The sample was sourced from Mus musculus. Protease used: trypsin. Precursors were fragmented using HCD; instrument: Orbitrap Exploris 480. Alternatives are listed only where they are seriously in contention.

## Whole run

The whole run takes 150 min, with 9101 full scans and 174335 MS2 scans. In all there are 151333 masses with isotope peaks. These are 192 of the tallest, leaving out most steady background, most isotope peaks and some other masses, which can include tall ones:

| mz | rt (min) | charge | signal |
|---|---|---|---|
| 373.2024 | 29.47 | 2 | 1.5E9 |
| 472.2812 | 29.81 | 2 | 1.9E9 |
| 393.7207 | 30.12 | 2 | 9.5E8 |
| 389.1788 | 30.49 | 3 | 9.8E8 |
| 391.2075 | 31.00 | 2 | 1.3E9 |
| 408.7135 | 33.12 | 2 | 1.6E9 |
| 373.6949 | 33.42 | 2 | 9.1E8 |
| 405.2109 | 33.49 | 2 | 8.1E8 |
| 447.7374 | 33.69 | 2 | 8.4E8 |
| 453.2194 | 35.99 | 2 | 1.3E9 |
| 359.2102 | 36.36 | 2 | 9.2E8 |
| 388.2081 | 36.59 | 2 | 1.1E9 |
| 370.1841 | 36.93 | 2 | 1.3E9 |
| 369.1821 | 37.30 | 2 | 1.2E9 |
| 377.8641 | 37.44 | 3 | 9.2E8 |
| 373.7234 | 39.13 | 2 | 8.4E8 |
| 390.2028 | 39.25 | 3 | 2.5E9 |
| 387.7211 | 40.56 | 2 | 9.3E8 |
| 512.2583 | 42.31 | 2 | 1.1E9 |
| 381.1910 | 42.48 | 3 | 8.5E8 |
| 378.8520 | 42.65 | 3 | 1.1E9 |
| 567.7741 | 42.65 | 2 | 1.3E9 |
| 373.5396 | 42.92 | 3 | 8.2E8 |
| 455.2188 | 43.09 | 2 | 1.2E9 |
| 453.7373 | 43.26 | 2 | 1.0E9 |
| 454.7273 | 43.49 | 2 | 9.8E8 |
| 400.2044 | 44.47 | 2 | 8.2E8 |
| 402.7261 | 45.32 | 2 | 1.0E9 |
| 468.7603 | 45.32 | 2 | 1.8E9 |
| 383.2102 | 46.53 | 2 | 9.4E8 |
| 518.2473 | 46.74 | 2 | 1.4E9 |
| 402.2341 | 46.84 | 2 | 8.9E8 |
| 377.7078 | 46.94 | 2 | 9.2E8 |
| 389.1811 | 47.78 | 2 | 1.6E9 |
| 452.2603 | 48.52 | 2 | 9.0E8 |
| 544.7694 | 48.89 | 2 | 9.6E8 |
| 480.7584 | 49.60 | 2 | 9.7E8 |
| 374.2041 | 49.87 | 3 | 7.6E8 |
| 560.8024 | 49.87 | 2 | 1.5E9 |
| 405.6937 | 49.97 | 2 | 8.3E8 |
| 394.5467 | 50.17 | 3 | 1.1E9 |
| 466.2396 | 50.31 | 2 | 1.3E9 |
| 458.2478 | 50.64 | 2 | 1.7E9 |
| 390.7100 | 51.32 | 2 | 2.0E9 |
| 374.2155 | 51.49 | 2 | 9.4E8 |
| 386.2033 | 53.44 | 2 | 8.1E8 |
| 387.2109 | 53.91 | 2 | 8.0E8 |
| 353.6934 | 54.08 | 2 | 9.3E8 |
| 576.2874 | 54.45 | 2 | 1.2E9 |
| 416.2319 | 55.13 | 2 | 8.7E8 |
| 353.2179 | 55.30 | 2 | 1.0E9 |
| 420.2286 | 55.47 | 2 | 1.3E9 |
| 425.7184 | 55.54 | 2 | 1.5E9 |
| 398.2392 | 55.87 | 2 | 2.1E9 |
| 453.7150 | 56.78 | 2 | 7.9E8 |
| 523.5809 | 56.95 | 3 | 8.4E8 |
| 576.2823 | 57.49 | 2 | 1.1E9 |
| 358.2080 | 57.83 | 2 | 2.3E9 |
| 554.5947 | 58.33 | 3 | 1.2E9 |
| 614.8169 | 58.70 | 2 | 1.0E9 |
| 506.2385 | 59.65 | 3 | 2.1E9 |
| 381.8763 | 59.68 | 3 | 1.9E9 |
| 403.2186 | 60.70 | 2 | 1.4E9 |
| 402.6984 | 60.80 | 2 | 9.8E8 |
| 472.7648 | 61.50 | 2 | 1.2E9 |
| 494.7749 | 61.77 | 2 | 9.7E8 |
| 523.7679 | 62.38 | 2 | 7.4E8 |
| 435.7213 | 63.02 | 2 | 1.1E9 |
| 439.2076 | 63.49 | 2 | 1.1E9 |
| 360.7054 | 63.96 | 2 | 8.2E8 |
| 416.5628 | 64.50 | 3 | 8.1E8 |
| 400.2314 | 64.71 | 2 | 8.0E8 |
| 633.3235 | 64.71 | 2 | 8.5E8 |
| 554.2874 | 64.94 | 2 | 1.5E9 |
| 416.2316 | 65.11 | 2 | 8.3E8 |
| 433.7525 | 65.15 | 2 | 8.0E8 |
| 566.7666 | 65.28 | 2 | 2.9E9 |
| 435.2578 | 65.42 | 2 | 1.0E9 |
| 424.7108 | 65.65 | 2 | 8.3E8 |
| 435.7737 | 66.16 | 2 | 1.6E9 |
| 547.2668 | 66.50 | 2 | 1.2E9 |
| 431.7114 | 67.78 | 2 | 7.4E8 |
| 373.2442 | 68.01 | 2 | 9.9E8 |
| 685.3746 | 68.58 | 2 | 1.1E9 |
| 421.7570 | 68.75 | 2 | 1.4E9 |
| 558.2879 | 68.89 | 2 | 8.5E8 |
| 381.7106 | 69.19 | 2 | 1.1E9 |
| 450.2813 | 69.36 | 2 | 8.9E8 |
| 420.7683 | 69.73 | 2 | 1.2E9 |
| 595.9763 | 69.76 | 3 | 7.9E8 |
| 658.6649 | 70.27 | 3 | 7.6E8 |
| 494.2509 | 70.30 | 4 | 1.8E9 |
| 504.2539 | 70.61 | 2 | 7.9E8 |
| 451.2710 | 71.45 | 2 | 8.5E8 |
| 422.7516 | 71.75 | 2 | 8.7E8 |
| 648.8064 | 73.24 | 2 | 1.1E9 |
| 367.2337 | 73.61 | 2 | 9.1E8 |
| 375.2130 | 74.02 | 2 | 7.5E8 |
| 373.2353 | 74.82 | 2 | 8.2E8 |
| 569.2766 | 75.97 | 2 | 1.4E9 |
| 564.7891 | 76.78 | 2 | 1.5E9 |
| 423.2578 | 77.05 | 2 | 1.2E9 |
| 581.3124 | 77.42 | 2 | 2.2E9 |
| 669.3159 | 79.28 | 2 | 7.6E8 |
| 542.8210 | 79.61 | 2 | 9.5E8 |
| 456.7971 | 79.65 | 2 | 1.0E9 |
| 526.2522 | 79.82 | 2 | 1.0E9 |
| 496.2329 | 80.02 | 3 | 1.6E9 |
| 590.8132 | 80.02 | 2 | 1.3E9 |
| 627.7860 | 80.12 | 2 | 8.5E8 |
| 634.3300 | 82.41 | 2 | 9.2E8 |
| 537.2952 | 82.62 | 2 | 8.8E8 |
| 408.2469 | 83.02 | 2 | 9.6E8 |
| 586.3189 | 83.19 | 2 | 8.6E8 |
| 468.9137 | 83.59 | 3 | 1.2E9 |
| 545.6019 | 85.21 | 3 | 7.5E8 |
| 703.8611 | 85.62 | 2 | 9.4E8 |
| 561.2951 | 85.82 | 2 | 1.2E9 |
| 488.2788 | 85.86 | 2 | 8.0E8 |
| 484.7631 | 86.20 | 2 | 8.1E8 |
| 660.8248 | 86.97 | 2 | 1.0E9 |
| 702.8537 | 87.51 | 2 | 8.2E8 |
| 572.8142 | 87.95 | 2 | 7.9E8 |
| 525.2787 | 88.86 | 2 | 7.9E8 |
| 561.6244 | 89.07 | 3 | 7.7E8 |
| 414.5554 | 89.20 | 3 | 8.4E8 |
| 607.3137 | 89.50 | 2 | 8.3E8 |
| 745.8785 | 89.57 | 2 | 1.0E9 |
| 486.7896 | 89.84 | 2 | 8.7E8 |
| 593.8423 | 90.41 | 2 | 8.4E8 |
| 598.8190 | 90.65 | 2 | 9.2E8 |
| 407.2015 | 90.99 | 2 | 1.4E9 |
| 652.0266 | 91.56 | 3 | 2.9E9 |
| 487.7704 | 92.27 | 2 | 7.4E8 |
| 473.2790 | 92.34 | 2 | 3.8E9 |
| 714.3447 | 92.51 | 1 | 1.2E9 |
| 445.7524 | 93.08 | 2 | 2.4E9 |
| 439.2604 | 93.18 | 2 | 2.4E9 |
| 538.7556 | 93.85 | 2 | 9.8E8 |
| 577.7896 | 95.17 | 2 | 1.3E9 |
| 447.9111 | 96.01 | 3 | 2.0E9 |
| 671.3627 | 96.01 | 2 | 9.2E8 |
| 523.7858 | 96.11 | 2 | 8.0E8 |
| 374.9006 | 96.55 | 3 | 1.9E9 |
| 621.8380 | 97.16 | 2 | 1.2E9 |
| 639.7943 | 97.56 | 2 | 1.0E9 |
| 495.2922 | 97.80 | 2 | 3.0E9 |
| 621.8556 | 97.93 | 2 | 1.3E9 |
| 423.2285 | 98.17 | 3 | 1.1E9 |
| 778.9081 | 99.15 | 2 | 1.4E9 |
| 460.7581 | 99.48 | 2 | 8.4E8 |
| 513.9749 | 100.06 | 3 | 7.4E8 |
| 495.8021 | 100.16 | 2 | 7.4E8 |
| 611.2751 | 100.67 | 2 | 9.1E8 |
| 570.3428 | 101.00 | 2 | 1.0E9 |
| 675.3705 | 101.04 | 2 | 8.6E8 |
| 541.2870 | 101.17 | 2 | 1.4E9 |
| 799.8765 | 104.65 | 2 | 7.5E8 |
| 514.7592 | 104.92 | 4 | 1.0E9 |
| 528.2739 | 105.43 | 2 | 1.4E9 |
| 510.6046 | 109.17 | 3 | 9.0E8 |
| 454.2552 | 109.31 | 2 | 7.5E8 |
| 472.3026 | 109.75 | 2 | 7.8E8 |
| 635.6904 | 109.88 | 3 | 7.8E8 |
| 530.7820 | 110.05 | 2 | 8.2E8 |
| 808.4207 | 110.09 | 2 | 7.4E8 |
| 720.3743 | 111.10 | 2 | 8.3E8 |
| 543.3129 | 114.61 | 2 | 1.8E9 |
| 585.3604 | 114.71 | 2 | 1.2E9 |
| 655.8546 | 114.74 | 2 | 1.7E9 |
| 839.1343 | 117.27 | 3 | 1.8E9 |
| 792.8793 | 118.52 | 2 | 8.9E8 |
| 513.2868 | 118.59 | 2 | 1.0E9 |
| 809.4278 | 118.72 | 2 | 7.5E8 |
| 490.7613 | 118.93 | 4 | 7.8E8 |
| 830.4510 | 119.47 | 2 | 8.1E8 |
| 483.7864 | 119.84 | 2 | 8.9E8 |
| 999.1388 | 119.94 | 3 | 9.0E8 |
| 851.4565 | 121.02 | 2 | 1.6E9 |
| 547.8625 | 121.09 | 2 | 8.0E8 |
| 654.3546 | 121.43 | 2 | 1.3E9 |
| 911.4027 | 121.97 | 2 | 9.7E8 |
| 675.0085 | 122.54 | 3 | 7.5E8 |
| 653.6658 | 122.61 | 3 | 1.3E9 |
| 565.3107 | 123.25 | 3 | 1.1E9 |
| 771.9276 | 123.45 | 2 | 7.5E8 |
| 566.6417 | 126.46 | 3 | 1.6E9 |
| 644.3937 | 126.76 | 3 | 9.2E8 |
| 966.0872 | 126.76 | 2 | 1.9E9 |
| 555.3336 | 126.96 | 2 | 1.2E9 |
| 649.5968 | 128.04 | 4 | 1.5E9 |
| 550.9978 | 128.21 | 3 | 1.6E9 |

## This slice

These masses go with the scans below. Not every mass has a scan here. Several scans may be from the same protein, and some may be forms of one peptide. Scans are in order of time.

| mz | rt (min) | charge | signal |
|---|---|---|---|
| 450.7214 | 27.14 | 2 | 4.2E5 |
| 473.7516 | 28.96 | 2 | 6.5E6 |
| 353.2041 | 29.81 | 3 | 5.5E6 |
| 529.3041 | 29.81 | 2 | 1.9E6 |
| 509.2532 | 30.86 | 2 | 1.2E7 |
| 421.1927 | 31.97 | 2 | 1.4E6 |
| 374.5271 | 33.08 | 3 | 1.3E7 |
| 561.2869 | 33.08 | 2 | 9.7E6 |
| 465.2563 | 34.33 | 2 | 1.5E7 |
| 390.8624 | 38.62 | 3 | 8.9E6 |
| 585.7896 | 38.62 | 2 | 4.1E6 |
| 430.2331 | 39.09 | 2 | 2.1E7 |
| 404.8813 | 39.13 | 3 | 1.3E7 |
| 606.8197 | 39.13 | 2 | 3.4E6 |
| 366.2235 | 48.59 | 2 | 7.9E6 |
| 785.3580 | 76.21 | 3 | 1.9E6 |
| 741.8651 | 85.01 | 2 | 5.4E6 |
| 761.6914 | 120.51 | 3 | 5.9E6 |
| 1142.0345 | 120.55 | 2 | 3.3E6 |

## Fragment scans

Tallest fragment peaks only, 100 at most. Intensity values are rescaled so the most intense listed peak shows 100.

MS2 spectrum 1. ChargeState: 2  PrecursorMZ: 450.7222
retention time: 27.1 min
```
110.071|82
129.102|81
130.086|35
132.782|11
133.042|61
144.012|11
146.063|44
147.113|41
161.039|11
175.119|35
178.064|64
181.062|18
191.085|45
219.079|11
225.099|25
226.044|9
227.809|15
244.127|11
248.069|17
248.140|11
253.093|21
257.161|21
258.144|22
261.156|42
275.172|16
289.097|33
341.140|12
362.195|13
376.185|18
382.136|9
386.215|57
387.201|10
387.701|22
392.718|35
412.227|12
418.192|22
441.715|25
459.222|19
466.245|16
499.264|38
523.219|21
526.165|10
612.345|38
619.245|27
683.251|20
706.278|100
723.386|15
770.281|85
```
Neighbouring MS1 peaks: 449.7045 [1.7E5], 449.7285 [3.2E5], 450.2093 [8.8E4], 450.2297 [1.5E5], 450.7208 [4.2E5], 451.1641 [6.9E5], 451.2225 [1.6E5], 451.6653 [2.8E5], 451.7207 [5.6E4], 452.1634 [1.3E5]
First choice: C[Carbamidomethyl]QLSHQK (very strong)
Protein: Kinectin (Ktn1, Q61595)
Fragment assignments: Imm-H = 110.071, y1-H2O = 129.102, a1 = 133.042, y1 = 147.113, y4 = 499.264, y5 = 612.345, y1-NH3 = 130.086, b2 = 289.097, p-H2O++ = 441.715, y2-NH3 = 258.144, y2-H2O = 257.161, y2 = 275.172, y6-NH3 = 723.386, y6-NH3++ = 362.195, y3 = 412.227
Probable second peptide in the scan: MSC[Carbamidomethyl]M[Oxidation]DNK/2 at m/z 451.16, with b2 = 219.079, y2 = 261.156, y3 = 376.185, y4 = 523.219, y5 = 683.251, y6 = 770.281

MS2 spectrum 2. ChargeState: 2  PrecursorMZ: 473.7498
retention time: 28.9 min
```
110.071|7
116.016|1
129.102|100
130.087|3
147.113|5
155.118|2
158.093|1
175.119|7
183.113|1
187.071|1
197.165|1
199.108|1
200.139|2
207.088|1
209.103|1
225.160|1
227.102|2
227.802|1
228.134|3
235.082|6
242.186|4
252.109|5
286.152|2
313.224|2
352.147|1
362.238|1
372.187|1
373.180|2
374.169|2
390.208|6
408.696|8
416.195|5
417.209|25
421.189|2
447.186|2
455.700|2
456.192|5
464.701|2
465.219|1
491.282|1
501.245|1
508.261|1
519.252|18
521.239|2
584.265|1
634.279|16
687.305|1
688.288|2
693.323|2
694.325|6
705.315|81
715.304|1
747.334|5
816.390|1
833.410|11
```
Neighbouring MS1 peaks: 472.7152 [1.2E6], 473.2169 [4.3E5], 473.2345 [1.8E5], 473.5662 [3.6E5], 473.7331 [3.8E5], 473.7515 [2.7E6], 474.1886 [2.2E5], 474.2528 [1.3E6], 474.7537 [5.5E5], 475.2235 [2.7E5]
First choice: IKADESQR (very strong)
Protein: Kinectin (Ktn1, Q61595)
Fragment assignments: y6 = 705.315, y7++ = 417.209, y4 = 519.252, y5 = 634.279, y7 = 833.410, y7-NH3++ = 408.696, y1 = 175.119, y3 = 390.208, b2 = 242.186, y6-NH3 = 688.288, int KA = 200.139, b3 = 313.224, y3-NH3 = 373.180, y2-NH3 = 286.152, y4-H2O = 501.245, y6-H2O = 687.305, y1-NH3 = 158.093, b2-NH3 = 225.160, int AD = 187.071, y7-NH3 = 816.390

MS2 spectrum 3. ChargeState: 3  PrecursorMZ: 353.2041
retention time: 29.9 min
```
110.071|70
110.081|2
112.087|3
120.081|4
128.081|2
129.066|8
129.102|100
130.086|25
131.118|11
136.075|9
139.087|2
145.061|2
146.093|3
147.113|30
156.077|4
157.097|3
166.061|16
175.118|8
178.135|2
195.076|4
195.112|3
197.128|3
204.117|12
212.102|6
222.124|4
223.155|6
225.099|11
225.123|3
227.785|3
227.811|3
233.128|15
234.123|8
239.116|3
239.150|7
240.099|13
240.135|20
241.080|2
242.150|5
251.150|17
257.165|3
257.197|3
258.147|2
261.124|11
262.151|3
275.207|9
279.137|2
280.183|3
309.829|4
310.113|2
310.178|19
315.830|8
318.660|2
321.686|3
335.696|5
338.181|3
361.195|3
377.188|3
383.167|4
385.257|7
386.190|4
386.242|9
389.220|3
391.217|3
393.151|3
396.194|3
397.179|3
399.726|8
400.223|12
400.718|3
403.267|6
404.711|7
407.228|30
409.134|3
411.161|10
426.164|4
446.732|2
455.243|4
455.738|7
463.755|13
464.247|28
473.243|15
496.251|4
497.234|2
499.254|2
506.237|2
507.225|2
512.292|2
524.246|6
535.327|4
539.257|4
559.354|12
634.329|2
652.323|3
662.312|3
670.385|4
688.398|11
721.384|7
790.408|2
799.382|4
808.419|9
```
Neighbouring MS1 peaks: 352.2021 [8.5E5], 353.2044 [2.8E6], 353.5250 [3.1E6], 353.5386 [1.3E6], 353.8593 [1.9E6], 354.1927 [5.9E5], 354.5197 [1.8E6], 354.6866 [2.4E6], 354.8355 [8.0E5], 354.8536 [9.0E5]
First choice: LQQEGVQKK (very strong)
Protein: Kinectin (Ktn1, Q61595)
Fragment assignments: y1-H2O = 129.102, y1 = 147.113, y8-NH3++ = 464.247, y1-NH3 = 130.086, y8-H2O++ = 463.755, y5 = 559.354, y7-NH3++ = 400.223, y6 = 688.398, y2 = 275.207, y3-NH3 = 386.242, y7-H2O++ = 399.726, y3-H2O = 385.257, y3 = 403.267, b2 = 242.150, y6-H2O++ = 335.696, y6-H2O = 670.385, y5++ = 280.183, b2-NH3 = 225.123, y2-H2O = 257.197, b4 = 499.254
Probable second peptide in the scan: IHSGEKPYK/3 at m/z 353.52, with b2 = 251.150, y2 = 310.178, b3 = 338.181, y3 = 407.228, b5 = 524.246, y4 = 535.327, y6 = 721.384, y7 = 808.419

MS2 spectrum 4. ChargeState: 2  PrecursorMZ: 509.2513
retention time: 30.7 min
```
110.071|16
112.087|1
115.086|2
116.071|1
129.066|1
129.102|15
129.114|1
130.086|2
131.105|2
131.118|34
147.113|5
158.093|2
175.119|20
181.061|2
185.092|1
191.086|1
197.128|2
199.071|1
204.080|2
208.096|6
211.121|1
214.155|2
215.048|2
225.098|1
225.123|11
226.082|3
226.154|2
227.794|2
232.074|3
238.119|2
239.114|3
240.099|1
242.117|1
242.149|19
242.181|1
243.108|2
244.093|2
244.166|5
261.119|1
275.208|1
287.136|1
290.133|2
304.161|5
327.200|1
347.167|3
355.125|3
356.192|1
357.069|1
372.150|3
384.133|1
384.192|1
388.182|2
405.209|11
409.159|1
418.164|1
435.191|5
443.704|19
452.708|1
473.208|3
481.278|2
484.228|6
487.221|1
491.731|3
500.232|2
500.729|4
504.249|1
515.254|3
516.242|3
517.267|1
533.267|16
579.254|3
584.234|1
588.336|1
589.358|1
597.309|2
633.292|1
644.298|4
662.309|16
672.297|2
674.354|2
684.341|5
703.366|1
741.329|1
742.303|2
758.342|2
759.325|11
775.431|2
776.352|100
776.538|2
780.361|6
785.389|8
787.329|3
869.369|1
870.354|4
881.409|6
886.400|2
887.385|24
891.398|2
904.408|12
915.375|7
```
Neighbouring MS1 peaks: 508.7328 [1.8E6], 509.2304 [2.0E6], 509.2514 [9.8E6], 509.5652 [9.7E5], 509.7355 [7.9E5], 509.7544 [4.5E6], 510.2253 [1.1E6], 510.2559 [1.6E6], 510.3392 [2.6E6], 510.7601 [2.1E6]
First choice: LQNEQTER (very strong)
Protein: Kinectin (Ktn1, Q61595)
Fragment assignments: y6 = 776.352, y7-NH3 = 887.385, y1 = 175.119, y7-H2O++ = 443.704, b2 = 242.149, y4 = 533.267, y5 = 662.309, y7 = 904.408, y3 = 405.209, b2-NH3 = 225.123, y6-NH3 = 759.325, y2 = 304.161, y5-H2O = 644.298, y4-NH3 = 516.242, y4-H2O = 515.254, int NE-H2O = 226.082, int QNE = 372.150, y1-NH3 = 158.093, y7-H2O = 886.400, y3-NH3 = 388.182, y6-H2O = 758.342, int QN = 243.108, int NE = 244.093, a2 = 214.155, y2-NH3 = 287.136, y7++ = 452.708, Imm-R = 129.114, Imm-R-NH3 = 112.087, b3 = 356.192

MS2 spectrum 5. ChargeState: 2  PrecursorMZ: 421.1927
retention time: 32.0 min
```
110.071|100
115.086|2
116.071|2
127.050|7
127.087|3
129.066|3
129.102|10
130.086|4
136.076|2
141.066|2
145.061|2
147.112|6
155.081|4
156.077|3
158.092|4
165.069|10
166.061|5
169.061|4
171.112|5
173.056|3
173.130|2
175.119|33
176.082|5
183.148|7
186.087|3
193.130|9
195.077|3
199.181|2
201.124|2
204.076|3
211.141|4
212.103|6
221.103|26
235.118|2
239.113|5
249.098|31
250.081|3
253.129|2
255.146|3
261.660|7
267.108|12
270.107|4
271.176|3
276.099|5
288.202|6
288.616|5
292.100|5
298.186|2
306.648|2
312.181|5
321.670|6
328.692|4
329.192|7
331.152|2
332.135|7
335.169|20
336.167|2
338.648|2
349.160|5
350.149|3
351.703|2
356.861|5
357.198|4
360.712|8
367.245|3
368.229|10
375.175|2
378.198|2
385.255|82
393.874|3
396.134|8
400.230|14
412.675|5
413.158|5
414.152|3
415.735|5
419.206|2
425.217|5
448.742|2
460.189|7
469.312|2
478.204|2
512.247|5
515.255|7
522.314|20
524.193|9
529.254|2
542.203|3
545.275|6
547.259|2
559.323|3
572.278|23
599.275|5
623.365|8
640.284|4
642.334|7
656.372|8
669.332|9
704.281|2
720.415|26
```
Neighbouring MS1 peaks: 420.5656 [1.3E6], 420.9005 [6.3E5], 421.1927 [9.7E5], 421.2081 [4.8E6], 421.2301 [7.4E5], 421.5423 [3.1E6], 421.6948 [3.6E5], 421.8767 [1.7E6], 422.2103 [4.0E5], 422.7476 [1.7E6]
First choice: GDPGDAGPR (very strong)
Protein: Collagen alpha-2(VI) chain (Col6a2, Q02788)
Fragment assignments: y1 = 175.119, y6 = 572.278, y7++ = 335.169, y4 = 400.230, y7 = 669.332, y5 = 515.255, y3 = 329.192, p-NH3++ = 412.675, b3 = 270.107, y1-NH3 = 158.092, y2-NH3 = 255.146, b2 = 173.056, a2 = 145.061

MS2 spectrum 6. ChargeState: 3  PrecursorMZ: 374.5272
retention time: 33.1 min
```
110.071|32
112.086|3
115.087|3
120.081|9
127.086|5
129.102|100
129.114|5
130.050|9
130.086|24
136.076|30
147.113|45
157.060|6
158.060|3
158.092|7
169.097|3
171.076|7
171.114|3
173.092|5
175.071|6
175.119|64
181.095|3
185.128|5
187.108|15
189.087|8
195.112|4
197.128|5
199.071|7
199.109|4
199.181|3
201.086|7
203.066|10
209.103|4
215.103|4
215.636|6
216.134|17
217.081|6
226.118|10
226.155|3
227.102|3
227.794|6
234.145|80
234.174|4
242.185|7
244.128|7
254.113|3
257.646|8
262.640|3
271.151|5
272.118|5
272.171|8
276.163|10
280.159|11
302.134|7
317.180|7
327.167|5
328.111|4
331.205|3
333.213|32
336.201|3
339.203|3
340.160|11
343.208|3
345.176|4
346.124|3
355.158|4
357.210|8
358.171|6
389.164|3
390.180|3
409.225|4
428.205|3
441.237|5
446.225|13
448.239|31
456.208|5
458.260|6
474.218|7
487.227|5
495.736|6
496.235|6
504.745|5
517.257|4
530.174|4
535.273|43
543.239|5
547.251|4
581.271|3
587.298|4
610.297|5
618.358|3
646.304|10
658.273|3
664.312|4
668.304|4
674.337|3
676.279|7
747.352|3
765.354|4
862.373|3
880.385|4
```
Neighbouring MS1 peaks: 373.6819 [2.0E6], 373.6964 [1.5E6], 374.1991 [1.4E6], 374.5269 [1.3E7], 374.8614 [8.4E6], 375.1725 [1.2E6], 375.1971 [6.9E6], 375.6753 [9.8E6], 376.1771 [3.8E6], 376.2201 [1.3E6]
First choice: LKDTESDVSK (very strong)
Protein: Kinectin (Ktn1, Q61595)
Fragment assignments: y1-H2O = 129.102, y2 = 234.145, y1 = 147.113, y5 = 535.273, y3 = 333.213, y4 = 448.239, y1-NH3 = 130.086, y2-H2O = 216.134, y6-H2O = 646.304, b3 = 357.210, b2 = 242.185, int SDV = 302.134, int KDTE = 474.218, y9-NH3++ = 496.235, b4 = 458.260, y9-H2O++ = 495.736, b4-NH3 = 441.237, y9++ = 504.745, int KDT-H2O = 327.167, y6 = 664.312, y7 = 765.354, y5-H2O = 517.257, y8 = 880.385, int KDT = 345.176, b5 = 587.298, int DTE-H2O = 328.111, b3-H2O = 339.203, y8-H2O = 862.373, b6 = 674.337, int DTE = 346.124, int SDVS = 389.164, y7-H2O = 747.352

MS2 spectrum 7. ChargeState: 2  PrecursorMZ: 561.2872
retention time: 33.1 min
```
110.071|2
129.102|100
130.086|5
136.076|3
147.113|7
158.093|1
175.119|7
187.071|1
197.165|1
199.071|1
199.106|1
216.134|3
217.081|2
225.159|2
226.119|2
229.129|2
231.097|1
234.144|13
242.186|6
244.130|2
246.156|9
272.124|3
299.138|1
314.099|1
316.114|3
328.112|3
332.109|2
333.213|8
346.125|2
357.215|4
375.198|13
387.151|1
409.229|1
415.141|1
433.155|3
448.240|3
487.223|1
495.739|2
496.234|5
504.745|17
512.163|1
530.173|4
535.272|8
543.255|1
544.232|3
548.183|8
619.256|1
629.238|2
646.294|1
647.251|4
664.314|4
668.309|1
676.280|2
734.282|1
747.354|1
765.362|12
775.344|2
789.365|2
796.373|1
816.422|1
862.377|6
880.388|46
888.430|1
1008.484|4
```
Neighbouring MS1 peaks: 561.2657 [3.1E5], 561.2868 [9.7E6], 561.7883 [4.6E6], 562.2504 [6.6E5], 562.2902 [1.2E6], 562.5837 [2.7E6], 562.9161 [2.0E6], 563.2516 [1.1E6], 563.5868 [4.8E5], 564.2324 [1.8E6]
The same neutral mass as scan 6, at another charge and at about the same time. Recurring here: scan 6's y2, y3, y4, y5, y6, y7, y8 and y9++.
First choice: LKDTESDVSK (very strong)
Protein: Kinectin (Ktn1, Q61595)
Fragment assignments: y1-H2O = 129.102, y8 = 880.388, y9++ = 504.745, y2 = 234.144, y7 = 765.362, y3 = 333.213, y5 = 535.272, y1 = 147.113, b2 = 242.186, y8-H2O = 862.377, y9-NH3++ = 496.234, y1-NH3 = 130.086, y6 = 664.314, y9 = 1008.484, b3 = 357.215, int DTES = 433.155, y2-H2O = 216.134, int DTE-H2O = 328.112, y4 = 448.240, y9-H2O++ = 495.739, b2-NH3 = 225.159, int DTE = 346.125, b7 = 789.365, int ESD = 332.109, int KD = 244.130, int DT = 217.081, int DT-H2O = 199.071, y7-H2O = 747.354, int TE = 231.097, int ESD-H2O = 314.099, b8 = 888.430

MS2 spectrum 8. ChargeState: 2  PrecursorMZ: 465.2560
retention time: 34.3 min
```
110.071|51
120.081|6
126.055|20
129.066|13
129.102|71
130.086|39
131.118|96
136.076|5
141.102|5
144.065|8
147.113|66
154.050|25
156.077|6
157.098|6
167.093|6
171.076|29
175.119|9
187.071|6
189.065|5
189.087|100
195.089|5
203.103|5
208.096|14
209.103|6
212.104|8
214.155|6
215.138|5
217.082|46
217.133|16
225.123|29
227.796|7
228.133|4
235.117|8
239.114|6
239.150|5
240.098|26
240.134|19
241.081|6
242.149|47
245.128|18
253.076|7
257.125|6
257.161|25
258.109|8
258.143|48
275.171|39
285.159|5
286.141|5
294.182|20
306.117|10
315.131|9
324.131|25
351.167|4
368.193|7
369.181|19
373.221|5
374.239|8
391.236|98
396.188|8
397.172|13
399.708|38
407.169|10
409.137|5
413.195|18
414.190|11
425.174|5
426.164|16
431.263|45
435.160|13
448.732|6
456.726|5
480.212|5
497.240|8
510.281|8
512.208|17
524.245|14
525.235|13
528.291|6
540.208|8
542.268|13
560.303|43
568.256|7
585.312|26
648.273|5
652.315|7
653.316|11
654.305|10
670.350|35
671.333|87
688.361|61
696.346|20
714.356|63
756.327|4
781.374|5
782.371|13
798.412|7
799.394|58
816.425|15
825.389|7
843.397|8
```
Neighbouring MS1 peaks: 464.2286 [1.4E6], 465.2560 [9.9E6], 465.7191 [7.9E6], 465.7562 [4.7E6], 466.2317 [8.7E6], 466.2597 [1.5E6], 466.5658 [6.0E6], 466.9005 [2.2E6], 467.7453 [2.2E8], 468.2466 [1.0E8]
Relative to scan 3, the neutral mass is about 128.09 Da lighter. The peaks in common include scan 3's b2 and y1. Shifted by that mass: scan 3's y3 to 275.171 (y2 here), y5 to 431.263 (y4 here), y6 to 560.303 (y5 here).
First choice: LQQEGVQK (very strong)
Protein: Kinectin (Ktn1, Q61595)
Fragment assignments: y6-NH3 = 671.333, y1-H2O = 129.102, y1 = 147.113, y6 = 688.361, y7-NH3 = 799.394, y2-NH3 = 258.143, b2 = 242.149, y4 = 431.263, y5 = 560.303, y1-NH3 = 130.086, y2 = 275.171, y7-H2O++ = 399.708, y6-H2O = 670.350, b2-NH3 = 225.123, y2-H2O = 257.161, y7 = 816.425, int QEG = 315.131, y3 = 374.239, y7-H2O = 798.412, a2 = 214.155, int EGV = 286.141

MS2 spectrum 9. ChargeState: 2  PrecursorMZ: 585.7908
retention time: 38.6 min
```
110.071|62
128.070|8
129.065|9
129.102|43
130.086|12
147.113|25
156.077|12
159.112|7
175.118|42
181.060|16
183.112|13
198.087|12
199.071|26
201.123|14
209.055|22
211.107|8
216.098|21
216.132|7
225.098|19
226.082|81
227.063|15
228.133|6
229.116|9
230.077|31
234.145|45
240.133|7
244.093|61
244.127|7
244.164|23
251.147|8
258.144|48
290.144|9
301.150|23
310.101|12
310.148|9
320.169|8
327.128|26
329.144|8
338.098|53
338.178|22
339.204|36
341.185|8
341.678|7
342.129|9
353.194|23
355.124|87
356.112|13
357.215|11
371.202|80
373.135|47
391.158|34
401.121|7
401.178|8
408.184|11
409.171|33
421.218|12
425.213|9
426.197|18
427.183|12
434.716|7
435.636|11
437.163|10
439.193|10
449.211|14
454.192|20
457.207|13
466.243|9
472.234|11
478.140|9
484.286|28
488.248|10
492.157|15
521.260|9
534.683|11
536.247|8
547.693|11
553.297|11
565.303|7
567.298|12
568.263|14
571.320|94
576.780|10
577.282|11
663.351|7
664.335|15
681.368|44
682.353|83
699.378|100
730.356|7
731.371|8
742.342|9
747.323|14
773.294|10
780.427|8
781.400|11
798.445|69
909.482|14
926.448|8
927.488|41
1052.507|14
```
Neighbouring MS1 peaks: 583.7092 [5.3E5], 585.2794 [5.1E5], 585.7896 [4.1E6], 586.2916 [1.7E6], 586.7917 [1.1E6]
First choice: ENEVQSLHSK (very strong)
Protein: Kinectin (Ktn1, Q61595)
Fragment assignments: y6 = 699.378, y5 = 571.320, b3-H2O = 355.124, y6-NH3 = 682.353, b2-H2O = 226.082, y3 = 371.202, y7 = 798.445, Imm-H = 110.071, b2 = 244.093, b3 = 373.135, y2 = 234.145, y6-H2O = 681.368, y1-H2O = 129.102, y8 = 927.488, y4 = 484.286, y1 = 147.113, y3-H2O = 353.194, a2 = 216.098, b4-H2O = 454.192, int HS = 225.098, b2-NH3 = 227.063, int SL = 201.123, y8-H2O = 909.482, int SL-H2O = 183.112, b3-NH3 = 356.112, y1-NH3 = 130.086, p-NH3++ = 577.282, p-H2O++ = 576.780, int SLHS = 425.213, int QSLH = 466.243, int EV = 229.116, int EV-H2O = 211.107, int LH = 251.147, y6-H2O++ = 341.185, y2-H2O = 216.132, y6-NH3++ = 341.678, int VQ = 228.133

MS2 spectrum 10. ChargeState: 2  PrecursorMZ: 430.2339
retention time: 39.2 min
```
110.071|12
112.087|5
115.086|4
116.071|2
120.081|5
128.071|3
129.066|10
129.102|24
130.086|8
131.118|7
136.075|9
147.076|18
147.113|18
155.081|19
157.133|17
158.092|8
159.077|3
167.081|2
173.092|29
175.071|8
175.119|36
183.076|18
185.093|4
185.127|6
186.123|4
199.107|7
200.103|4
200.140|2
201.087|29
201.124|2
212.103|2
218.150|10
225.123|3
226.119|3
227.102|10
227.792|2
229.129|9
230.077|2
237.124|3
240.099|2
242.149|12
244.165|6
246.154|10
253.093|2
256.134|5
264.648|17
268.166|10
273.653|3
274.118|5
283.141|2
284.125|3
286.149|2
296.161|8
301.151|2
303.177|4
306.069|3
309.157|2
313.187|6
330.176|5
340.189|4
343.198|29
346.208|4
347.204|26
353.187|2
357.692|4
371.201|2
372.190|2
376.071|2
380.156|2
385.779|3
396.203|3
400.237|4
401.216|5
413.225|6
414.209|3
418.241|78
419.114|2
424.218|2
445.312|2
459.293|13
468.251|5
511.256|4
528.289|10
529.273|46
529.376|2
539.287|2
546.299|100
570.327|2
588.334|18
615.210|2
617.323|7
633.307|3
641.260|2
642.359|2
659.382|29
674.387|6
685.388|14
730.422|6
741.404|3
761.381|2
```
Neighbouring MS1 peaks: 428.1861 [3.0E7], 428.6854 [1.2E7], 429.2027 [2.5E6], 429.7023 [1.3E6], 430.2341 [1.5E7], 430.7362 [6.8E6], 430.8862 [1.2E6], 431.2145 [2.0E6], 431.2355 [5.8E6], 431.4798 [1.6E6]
First choice: EAIQATAR (very strong)
Protein: Aspartyl aminopeptidase (Dnpep, Q9Z2W0)
Fragment assignments: y5 = 546.299, y4 = 418.241, y5-NH3 = 529.273, y1 = 175.119, b2 = 201.087, a2 = 173.092, y6 = 659.382, y3 = 347.204, b2-H2O = 183.076, y5-H2O++ = 264.648, int AI-CO = 157.133, int IQ = 242.149, y5-H2O = 528.289, y2 = 246.154, y2-NH3 = 229.129, y1-NH3 = 158.092, b3-H2O = 296.161, int AIQ = 313.187, y7 = 730.422, int AI = 185.127, Imm-R-NH3 = 112.087, y3-NH3 = 330.176, y4-NH3 = 401.216, int QA = 200.103, y5++ = 273.653, int QAT = 301.151, y6-NH3 = 642.359, int QATA = 372.190, int QAT-H2O = 283.141, b4-H2O = 424.218

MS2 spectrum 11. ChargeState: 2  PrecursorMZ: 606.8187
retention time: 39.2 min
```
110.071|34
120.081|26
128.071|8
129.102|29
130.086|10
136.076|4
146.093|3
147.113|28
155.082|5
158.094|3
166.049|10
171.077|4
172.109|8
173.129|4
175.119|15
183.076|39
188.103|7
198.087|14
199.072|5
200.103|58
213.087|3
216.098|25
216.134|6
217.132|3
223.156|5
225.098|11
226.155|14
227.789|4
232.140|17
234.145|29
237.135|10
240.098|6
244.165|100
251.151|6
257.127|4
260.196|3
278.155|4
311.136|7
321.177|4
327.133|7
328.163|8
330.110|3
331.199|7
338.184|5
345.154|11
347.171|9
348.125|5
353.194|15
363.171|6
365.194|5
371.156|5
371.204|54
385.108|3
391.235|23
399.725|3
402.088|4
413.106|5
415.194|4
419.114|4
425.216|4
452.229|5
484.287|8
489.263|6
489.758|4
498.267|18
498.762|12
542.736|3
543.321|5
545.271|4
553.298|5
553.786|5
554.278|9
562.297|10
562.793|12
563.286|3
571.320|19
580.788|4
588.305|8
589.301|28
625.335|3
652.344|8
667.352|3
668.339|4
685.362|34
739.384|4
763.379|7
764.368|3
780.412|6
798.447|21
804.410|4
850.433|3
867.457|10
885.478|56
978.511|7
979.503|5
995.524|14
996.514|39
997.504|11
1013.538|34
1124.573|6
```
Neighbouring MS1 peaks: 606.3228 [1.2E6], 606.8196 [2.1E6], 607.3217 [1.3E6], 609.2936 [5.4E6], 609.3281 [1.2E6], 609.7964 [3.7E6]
First choice: AQQSLNSIHSK (very strong)
Protein: Kinectin (Ktn1, Q61595)
Fragment assignments: b2 = 200.103, y8 = 885.478, y3 = 371.204, b2-NH3 = 183.076, y9-NH3 = 996.514, Imm-H = 110.071, y6 = 685.362, y9 = 1013.538, y1-H2O = 129.102, y2 = 234.145, y1 = 147.113, int QS = 216.098, y7 = 798.447, y5 = 571.320, y9-H2O++ = 498.267, y3-H2O = 353.194, int QS-H2O = 198.087, y9-H2O = 995.524, y9-NH3++ = 498.762, y10-NH3++ = 562.793, int HS = 225.098, y10-H2O++ = 562.297, y1-NH3 = 130.086, y4 = 484.287, b3 = 328.163, a2 = 172.109, b3-NH3 = 311.136, int QS-CO = 188.103, y2-H2O = 216.134, y10-NH3 = 1124.573, int IH = 251.151, int NSIH = 452.229, b9 = 979.503, int IH-CO = 223.156, int SIH = 338.184, y6-NH3 = 668.339, b4 = 415.194, int SIHS = 425.216, int QQ = 257.127, y7++ = 399.725, y6-H2O = 667.352

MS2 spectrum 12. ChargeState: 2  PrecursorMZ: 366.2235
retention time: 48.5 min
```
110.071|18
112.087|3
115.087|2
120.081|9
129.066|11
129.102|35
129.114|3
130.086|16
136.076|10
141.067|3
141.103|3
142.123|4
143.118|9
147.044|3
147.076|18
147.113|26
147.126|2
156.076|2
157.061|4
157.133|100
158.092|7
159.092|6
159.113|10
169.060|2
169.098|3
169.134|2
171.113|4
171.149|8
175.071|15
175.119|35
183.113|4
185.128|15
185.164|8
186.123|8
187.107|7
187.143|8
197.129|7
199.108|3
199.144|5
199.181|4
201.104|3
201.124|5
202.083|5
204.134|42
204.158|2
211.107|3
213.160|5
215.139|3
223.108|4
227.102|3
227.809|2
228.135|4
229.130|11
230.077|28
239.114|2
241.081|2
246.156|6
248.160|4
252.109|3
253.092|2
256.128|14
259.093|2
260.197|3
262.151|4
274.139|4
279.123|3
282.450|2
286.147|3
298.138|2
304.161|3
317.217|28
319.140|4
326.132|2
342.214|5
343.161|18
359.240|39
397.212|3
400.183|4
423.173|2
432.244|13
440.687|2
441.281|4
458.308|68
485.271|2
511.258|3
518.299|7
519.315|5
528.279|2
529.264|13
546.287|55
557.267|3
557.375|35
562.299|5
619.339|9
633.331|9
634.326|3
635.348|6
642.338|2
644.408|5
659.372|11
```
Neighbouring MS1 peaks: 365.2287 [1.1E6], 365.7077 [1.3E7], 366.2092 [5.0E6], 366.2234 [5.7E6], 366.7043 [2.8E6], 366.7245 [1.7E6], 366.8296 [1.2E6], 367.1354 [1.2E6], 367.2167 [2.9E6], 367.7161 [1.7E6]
First choice: SSVVIAR (very strong)
Protein: Kinectin (Ktn1, Q61595)
Fragment assignments: y4 = 458.308, y3 = 359.240, y5 = 557.375, y1 = 175.119, a2 = 147.076, b2 = 175.071, b3-H2O = 256.128, y2-NH3 = 229.130, y1-NH3 = 158.092, y2 = 246.156, y3-NH3 = 342.214, y6 = 644.408, b2-H2O = 157.061, b3 = 274.139, y4-NH3 = 441.281, Imm-R-NH3 = 112.087, Imm-R = 129.114

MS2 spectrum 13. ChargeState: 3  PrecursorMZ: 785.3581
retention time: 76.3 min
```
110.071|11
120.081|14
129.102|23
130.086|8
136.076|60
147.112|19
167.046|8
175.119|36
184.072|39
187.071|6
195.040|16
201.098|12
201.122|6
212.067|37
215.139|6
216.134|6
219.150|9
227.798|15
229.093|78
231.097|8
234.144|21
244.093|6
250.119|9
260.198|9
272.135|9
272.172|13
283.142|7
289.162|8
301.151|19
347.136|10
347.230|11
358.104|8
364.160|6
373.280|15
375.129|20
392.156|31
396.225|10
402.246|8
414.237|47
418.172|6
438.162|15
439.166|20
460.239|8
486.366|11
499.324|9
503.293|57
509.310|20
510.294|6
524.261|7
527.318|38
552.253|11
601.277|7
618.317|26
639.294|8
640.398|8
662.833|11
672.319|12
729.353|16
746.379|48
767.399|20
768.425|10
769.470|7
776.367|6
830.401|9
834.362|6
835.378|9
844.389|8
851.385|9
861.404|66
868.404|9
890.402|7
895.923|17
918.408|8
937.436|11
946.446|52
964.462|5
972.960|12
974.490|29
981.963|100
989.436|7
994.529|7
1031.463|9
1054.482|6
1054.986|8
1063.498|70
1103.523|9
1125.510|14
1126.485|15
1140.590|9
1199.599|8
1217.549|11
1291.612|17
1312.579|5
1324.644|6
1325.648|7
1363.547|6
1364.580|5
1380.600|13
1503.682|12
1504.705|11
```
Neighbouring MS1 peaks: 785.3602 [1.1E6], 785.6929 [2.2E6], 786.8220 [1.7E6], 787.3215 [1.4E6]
First choice: NNYATMRPDSTEIDQDTINR (very strong)
Protein: Collagen alpha-2(VI) chain (Col6a2, Q02788)
Fragment assignments: y17++ = 981.963, b2 = 229.093, y18++ = 1063.498, y7 = 861.404, Imm-Y = 136.076, y4 = 503.293, y16++ = 946.446, y6 = 746.379, b2-NH3 = 212.067, y1 = 175.119, b3 = 392.156, y8 = 974.490, y5 = 618.317, b3-NH3 = 375.129, y5-NH3++ = 301.151, y15++ = 895.923, y11 = 1291.612, y6-NH3 = 729.353, b12 = 1380.600, a2 = 201.098, y17-H2O++ = 972.960, y13 = 1503.682, y16-H2O++ = 937.436, b7 = 851.385, y14++ = 830.401, y9 = 1103.523, y2-NH3 = 272.135, y18-NH3++ = 1054.986, y7-NH3 = 844.389, y2 = 289.162, y3 = 402.246, int TE = 231.097, b12-NH3 = 1363.547, a3 = 364.160, int DQ = 244.093, b7-NH3 = 834.362, y18-H2O++ = 1054.482, int TI = 215.139

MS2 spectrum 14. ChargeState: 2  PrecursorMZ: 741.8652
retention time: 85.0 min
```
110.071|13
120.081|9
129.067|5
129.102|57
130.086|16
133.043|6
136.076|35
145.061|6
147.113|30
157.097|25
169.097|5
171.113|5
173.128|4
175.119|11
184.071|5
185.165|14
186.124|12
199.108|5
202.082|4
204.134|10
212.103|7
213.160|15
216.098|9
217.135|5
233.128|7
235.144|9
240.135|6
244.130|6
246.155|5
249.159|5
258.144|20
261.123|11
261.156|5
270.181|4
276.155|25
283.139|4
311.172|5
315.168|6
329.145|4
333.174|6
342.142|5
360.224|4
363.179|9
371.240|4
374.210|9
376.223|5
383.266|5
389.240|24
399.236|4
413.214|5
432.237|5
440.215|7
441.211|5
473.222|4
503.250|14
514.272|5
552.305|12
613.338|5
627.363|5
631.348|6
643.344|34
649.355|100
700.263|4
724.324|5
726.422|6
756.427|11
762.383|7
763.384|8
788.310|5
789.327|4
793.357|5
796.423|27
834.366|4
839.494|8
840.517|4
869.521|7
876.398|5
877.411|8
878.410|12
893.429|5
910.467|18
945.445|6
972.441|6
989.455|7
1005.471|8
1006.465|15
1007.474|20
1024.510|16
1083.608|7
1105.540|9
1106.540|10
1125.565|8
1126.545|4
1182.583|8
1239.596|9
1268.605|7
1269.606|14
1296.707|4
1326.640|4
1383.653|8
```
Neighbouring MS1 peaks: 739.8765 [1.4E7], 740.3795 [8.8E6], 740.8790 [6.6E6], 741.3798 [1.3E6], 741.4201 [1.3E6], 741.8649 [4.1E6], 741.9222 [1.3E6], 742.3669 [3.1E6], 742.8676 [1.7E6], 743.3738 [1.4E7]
First choice: VGSGGTNNFPYLEK (moderate)
Fragment assignments: y5 = 649.355, a2 = 129.102, Imm-Y = 136.076, y1 = 147.113, y6 = 796.423, b2 = 157.097, y2 = 276.155, y3 = 389.240, y2-H2O = 258.144, y8-NH3 = 1007.474, y7 = 910.467, y8 = 1024.510, y1-NH3 = 130.086, int PYLE = 503.250, y4 = 552.305, int PY = 261.123, Imm-F = 120.081, y11 = 1239.596, int PYL = 374.210, int TN = 216.098, y10 = 1182.583, y13 = 1383.653, y9 = 1125.565, int PY-CO = 233.128, int GS = 145.061, y5-H2O = 631.348, b3 = 244.130, b6-H2O = 441.211, int GSG-H2O = 184.071, b9 = 834.366, int GSG = 202.082, y12 = 1326.640, b4-H2O = 283.139

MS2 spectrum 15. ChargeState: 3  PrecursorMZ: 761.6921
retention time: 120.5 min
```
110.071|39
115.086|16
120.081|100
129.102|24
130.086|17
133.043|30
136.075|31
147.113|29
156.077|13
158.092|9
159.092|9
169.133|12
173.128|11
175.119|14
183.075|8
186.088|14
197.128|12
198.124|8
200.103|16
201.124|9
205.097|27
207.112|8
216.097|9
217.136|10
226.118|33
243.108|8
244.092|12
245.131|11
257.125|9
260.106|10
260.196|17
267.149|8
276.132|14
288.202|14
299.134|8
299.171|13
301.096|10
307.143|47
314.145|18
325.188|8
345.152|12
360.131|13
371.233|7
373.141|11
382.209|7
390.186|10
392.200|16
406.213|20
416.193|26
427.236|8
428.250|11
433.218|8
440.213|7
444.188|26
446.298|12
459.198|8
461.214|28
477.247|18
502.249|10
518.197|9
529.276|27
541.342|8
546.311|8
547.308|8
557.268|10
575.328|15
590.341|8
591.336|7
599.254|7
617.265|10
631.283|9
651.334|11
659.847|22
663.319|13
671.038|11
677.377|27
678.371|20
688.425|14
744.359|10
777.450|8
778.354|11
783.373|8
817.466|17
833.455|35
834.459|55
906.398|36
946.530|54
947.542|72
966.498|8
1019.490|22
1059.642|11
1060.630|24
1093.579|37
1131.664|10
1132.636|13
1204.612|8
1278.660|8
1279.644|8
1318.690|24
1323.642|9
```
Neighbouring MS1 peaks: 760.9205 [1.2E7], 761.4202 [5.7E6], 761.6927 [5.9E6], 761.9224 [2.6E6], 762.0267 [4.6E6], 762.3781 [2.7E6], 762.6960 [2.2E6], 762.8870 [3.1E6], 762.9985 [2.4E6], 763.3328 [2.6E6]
First choice: GTC[Carbamidomethyl]AQVC[Carbamidomethyl]STPQFEELESVLK (strong)
Protein: Kinectin (Ktn1, Q61595)
Fragment assignments: Imm-F = 120.081, y9 = 1093.579, Imm-C(cam) = 133.043, y1 = 147.113, y11 = 1318.690, y1-H2O = 129.102, y11++ = 659.847, y1-NH3 = 130.086, y7 = 817.466, y2 = 260.196, y6 = 688.425, int AQV = 299.171, int C[Carbamidomethyl]AQ = 360.131, y4 = 446.298, y11-NH3++ = 651.334, b6 = 617.265, int PQFEEL = 744.359, b3-H2O = 301.096, b5 = 518.197, y10-NH3 = 1204.612, int C[Carbamidomethyl]AQV = 459.198, b6-H2O = 599.254
Probable second peptide in the scan: FGANAILGVSLAVC[Carbamidomethyl]K/2 at m/z 760.42, with b2 = 205.097, b3 = 276.132, y2 = 307.143, y3 = 406.213, b5 = 461.214, y4 = 477.247, y8 = 833.455

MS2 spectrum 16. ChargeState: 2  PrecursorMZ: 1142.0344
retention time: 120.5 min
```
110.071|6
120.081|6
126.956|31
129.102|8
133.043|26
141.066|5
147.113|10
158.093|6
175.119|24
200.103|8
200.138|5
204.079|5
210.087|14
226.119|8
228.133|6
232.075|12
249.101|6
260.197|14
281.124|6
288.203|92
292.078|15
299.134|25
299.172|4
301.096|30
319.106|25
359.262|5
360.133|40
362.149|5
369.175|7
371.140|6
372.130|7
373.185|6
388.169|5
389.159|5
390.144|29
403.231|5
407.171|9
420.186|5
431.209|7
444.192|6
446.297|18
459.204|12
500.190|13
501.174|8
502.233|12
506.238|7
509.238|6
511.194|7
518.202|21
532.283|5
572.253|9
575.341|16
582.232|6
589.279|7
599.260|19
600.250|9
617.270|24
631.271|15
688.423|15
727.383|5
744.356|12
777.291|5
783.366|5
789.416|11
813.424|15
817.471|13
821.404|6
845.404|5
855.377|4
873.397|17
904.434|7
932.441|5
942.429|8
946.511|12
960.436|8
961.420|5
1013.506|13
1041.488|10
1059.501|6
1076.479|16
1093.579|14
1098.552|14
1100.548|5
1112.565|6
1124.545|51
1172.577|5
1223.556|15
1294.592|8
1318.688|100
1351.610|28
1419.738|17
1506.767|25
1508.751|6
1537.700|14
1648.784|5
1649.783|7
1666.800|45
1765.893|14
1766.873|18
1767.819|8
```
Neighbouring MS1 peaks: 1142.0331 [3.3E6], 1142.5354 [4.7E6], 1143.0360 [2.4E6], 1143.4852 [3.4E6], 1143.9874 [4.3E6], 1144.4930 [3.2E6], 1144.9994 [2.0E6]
The same neutral mass as scan 15, at another charge and at about the same time. Shared peaks include that scan's b6, y1, y2, y4, y6, y7, y9 and y11.
First choice: GTC[Carbamidomethyl]AQVC[Carbamidomethyl]STPQFEELESVLK (very strong)
Protein: Kinectin (Ktn1, Q61595)
Fragment assignments: y11 = 1318.688, y14 = 1666.800, int C[Carbamidomethyl]AQ = 360.133, b3-H2O = 301.096, b4 = 390.144, Imm-C(cam) = 133.043, y13 = 1506.767, b3 = 319.106, b6 = 617.270, b5 = 518.202, b6-H2O = 599.260, y4 = 446.297, y12 = 1419.738, y5 = 575.341, y6 = 688.423, int PQFEE = 631.271, y2 = 260.197, y9 = 1093.579, b5-H2O = 500.190, y7 = 817.471, int PQFEEL = 744.356, int PQFE = 502.233, int C[Carbamidomethyl]AQV = 459.204, y8 = 946.511, y1 = 147.113, b6-NH3 = 600.250, b5-NH3 = 501.174, y1-H2O = 129.102, b4-H2O = 372.130, a6 = 589.279, y14-NH3 = 1649.783, Imm-F = 120.081, int PQF = 373.185, a4 = 362.149, y3 = 359.262, b2-H2O = 141.066, y14-H2O = 1648.784, int AQV = 299.172

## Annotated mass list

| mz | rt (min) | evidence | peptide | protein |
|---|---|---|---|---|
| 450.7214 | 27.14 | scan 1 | C[Carbamidomethyl]QLSHQK | Ktn1 |
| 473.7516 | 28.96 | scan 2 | IKADESQR | Ktn1 |
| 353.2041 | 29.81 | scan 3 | LQQEGVQKK | Ktn1 |
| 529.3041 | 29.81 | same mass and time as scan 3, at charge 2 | LQQEGVQKK | Ktn1 |
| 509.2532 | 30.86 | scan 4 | LQNEQTER | Ktn1 |
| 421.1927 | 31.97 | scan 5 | GDPGDAGPR | Col6a2 |
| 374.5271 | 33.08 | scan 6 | LKDTESDVSK | Ktn1 |
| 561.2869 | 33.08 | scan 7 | LKDTESDVSK | Ktn1 |
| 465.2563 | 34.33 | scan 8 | LQQEGVQK | Ktn1 |
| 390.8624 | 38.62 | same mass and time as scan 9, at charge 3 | ENEVQSLHSK | Ktn1 |
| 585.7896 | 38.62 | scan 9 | ENEVQSLHSK | Ktn1 |
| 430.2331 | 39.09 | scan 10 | EAIQATAR | Dnpep |
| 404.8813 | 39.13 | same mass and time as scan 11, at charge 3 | AQQSLNSIHSK | Ktn1 |
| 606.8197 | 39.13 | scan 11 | AQQSLNSIHSK | Ktn1 |
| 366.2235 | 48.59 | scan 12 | SSVVIAR | Ktn1 |
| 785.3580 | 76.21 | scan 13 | NNYATMRPDSTEIDQDTINR | Col6a2 |
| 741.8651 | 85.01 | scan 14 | VGSGGTNNFPYLEK (uncertain) | - |
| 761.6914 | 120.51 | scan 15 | GTC[Carbamidomethyl]AQVC[Carbamidomethyl]STPQFEELESVLK | Ktn1 |
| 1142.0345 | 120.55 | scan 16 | GTC[Carbamidomethyl]AQVC[Carbamidomethyl]STPQFEELESVLK | Ktn1 |

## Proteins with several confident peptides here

- Scans 1, 2, 3, 4, 6, 7, 8, 9, 11, 12, 15 and 16: 10 peptides of Kinectin (Ktn1, Q61595). These scans cover residues 372-378, 472-480, 529-538, 897-916, 929-938, 955-961, 1142-1149, 1245-1252 and 1262-1272 of its 1327 residues.
- Scans 5 and 13: 2 peptides of Collagen alpha-2(VI) chain (Col6a2, Q02788). These scans cover residues 229-248 and 505-513 of its 1034 residues.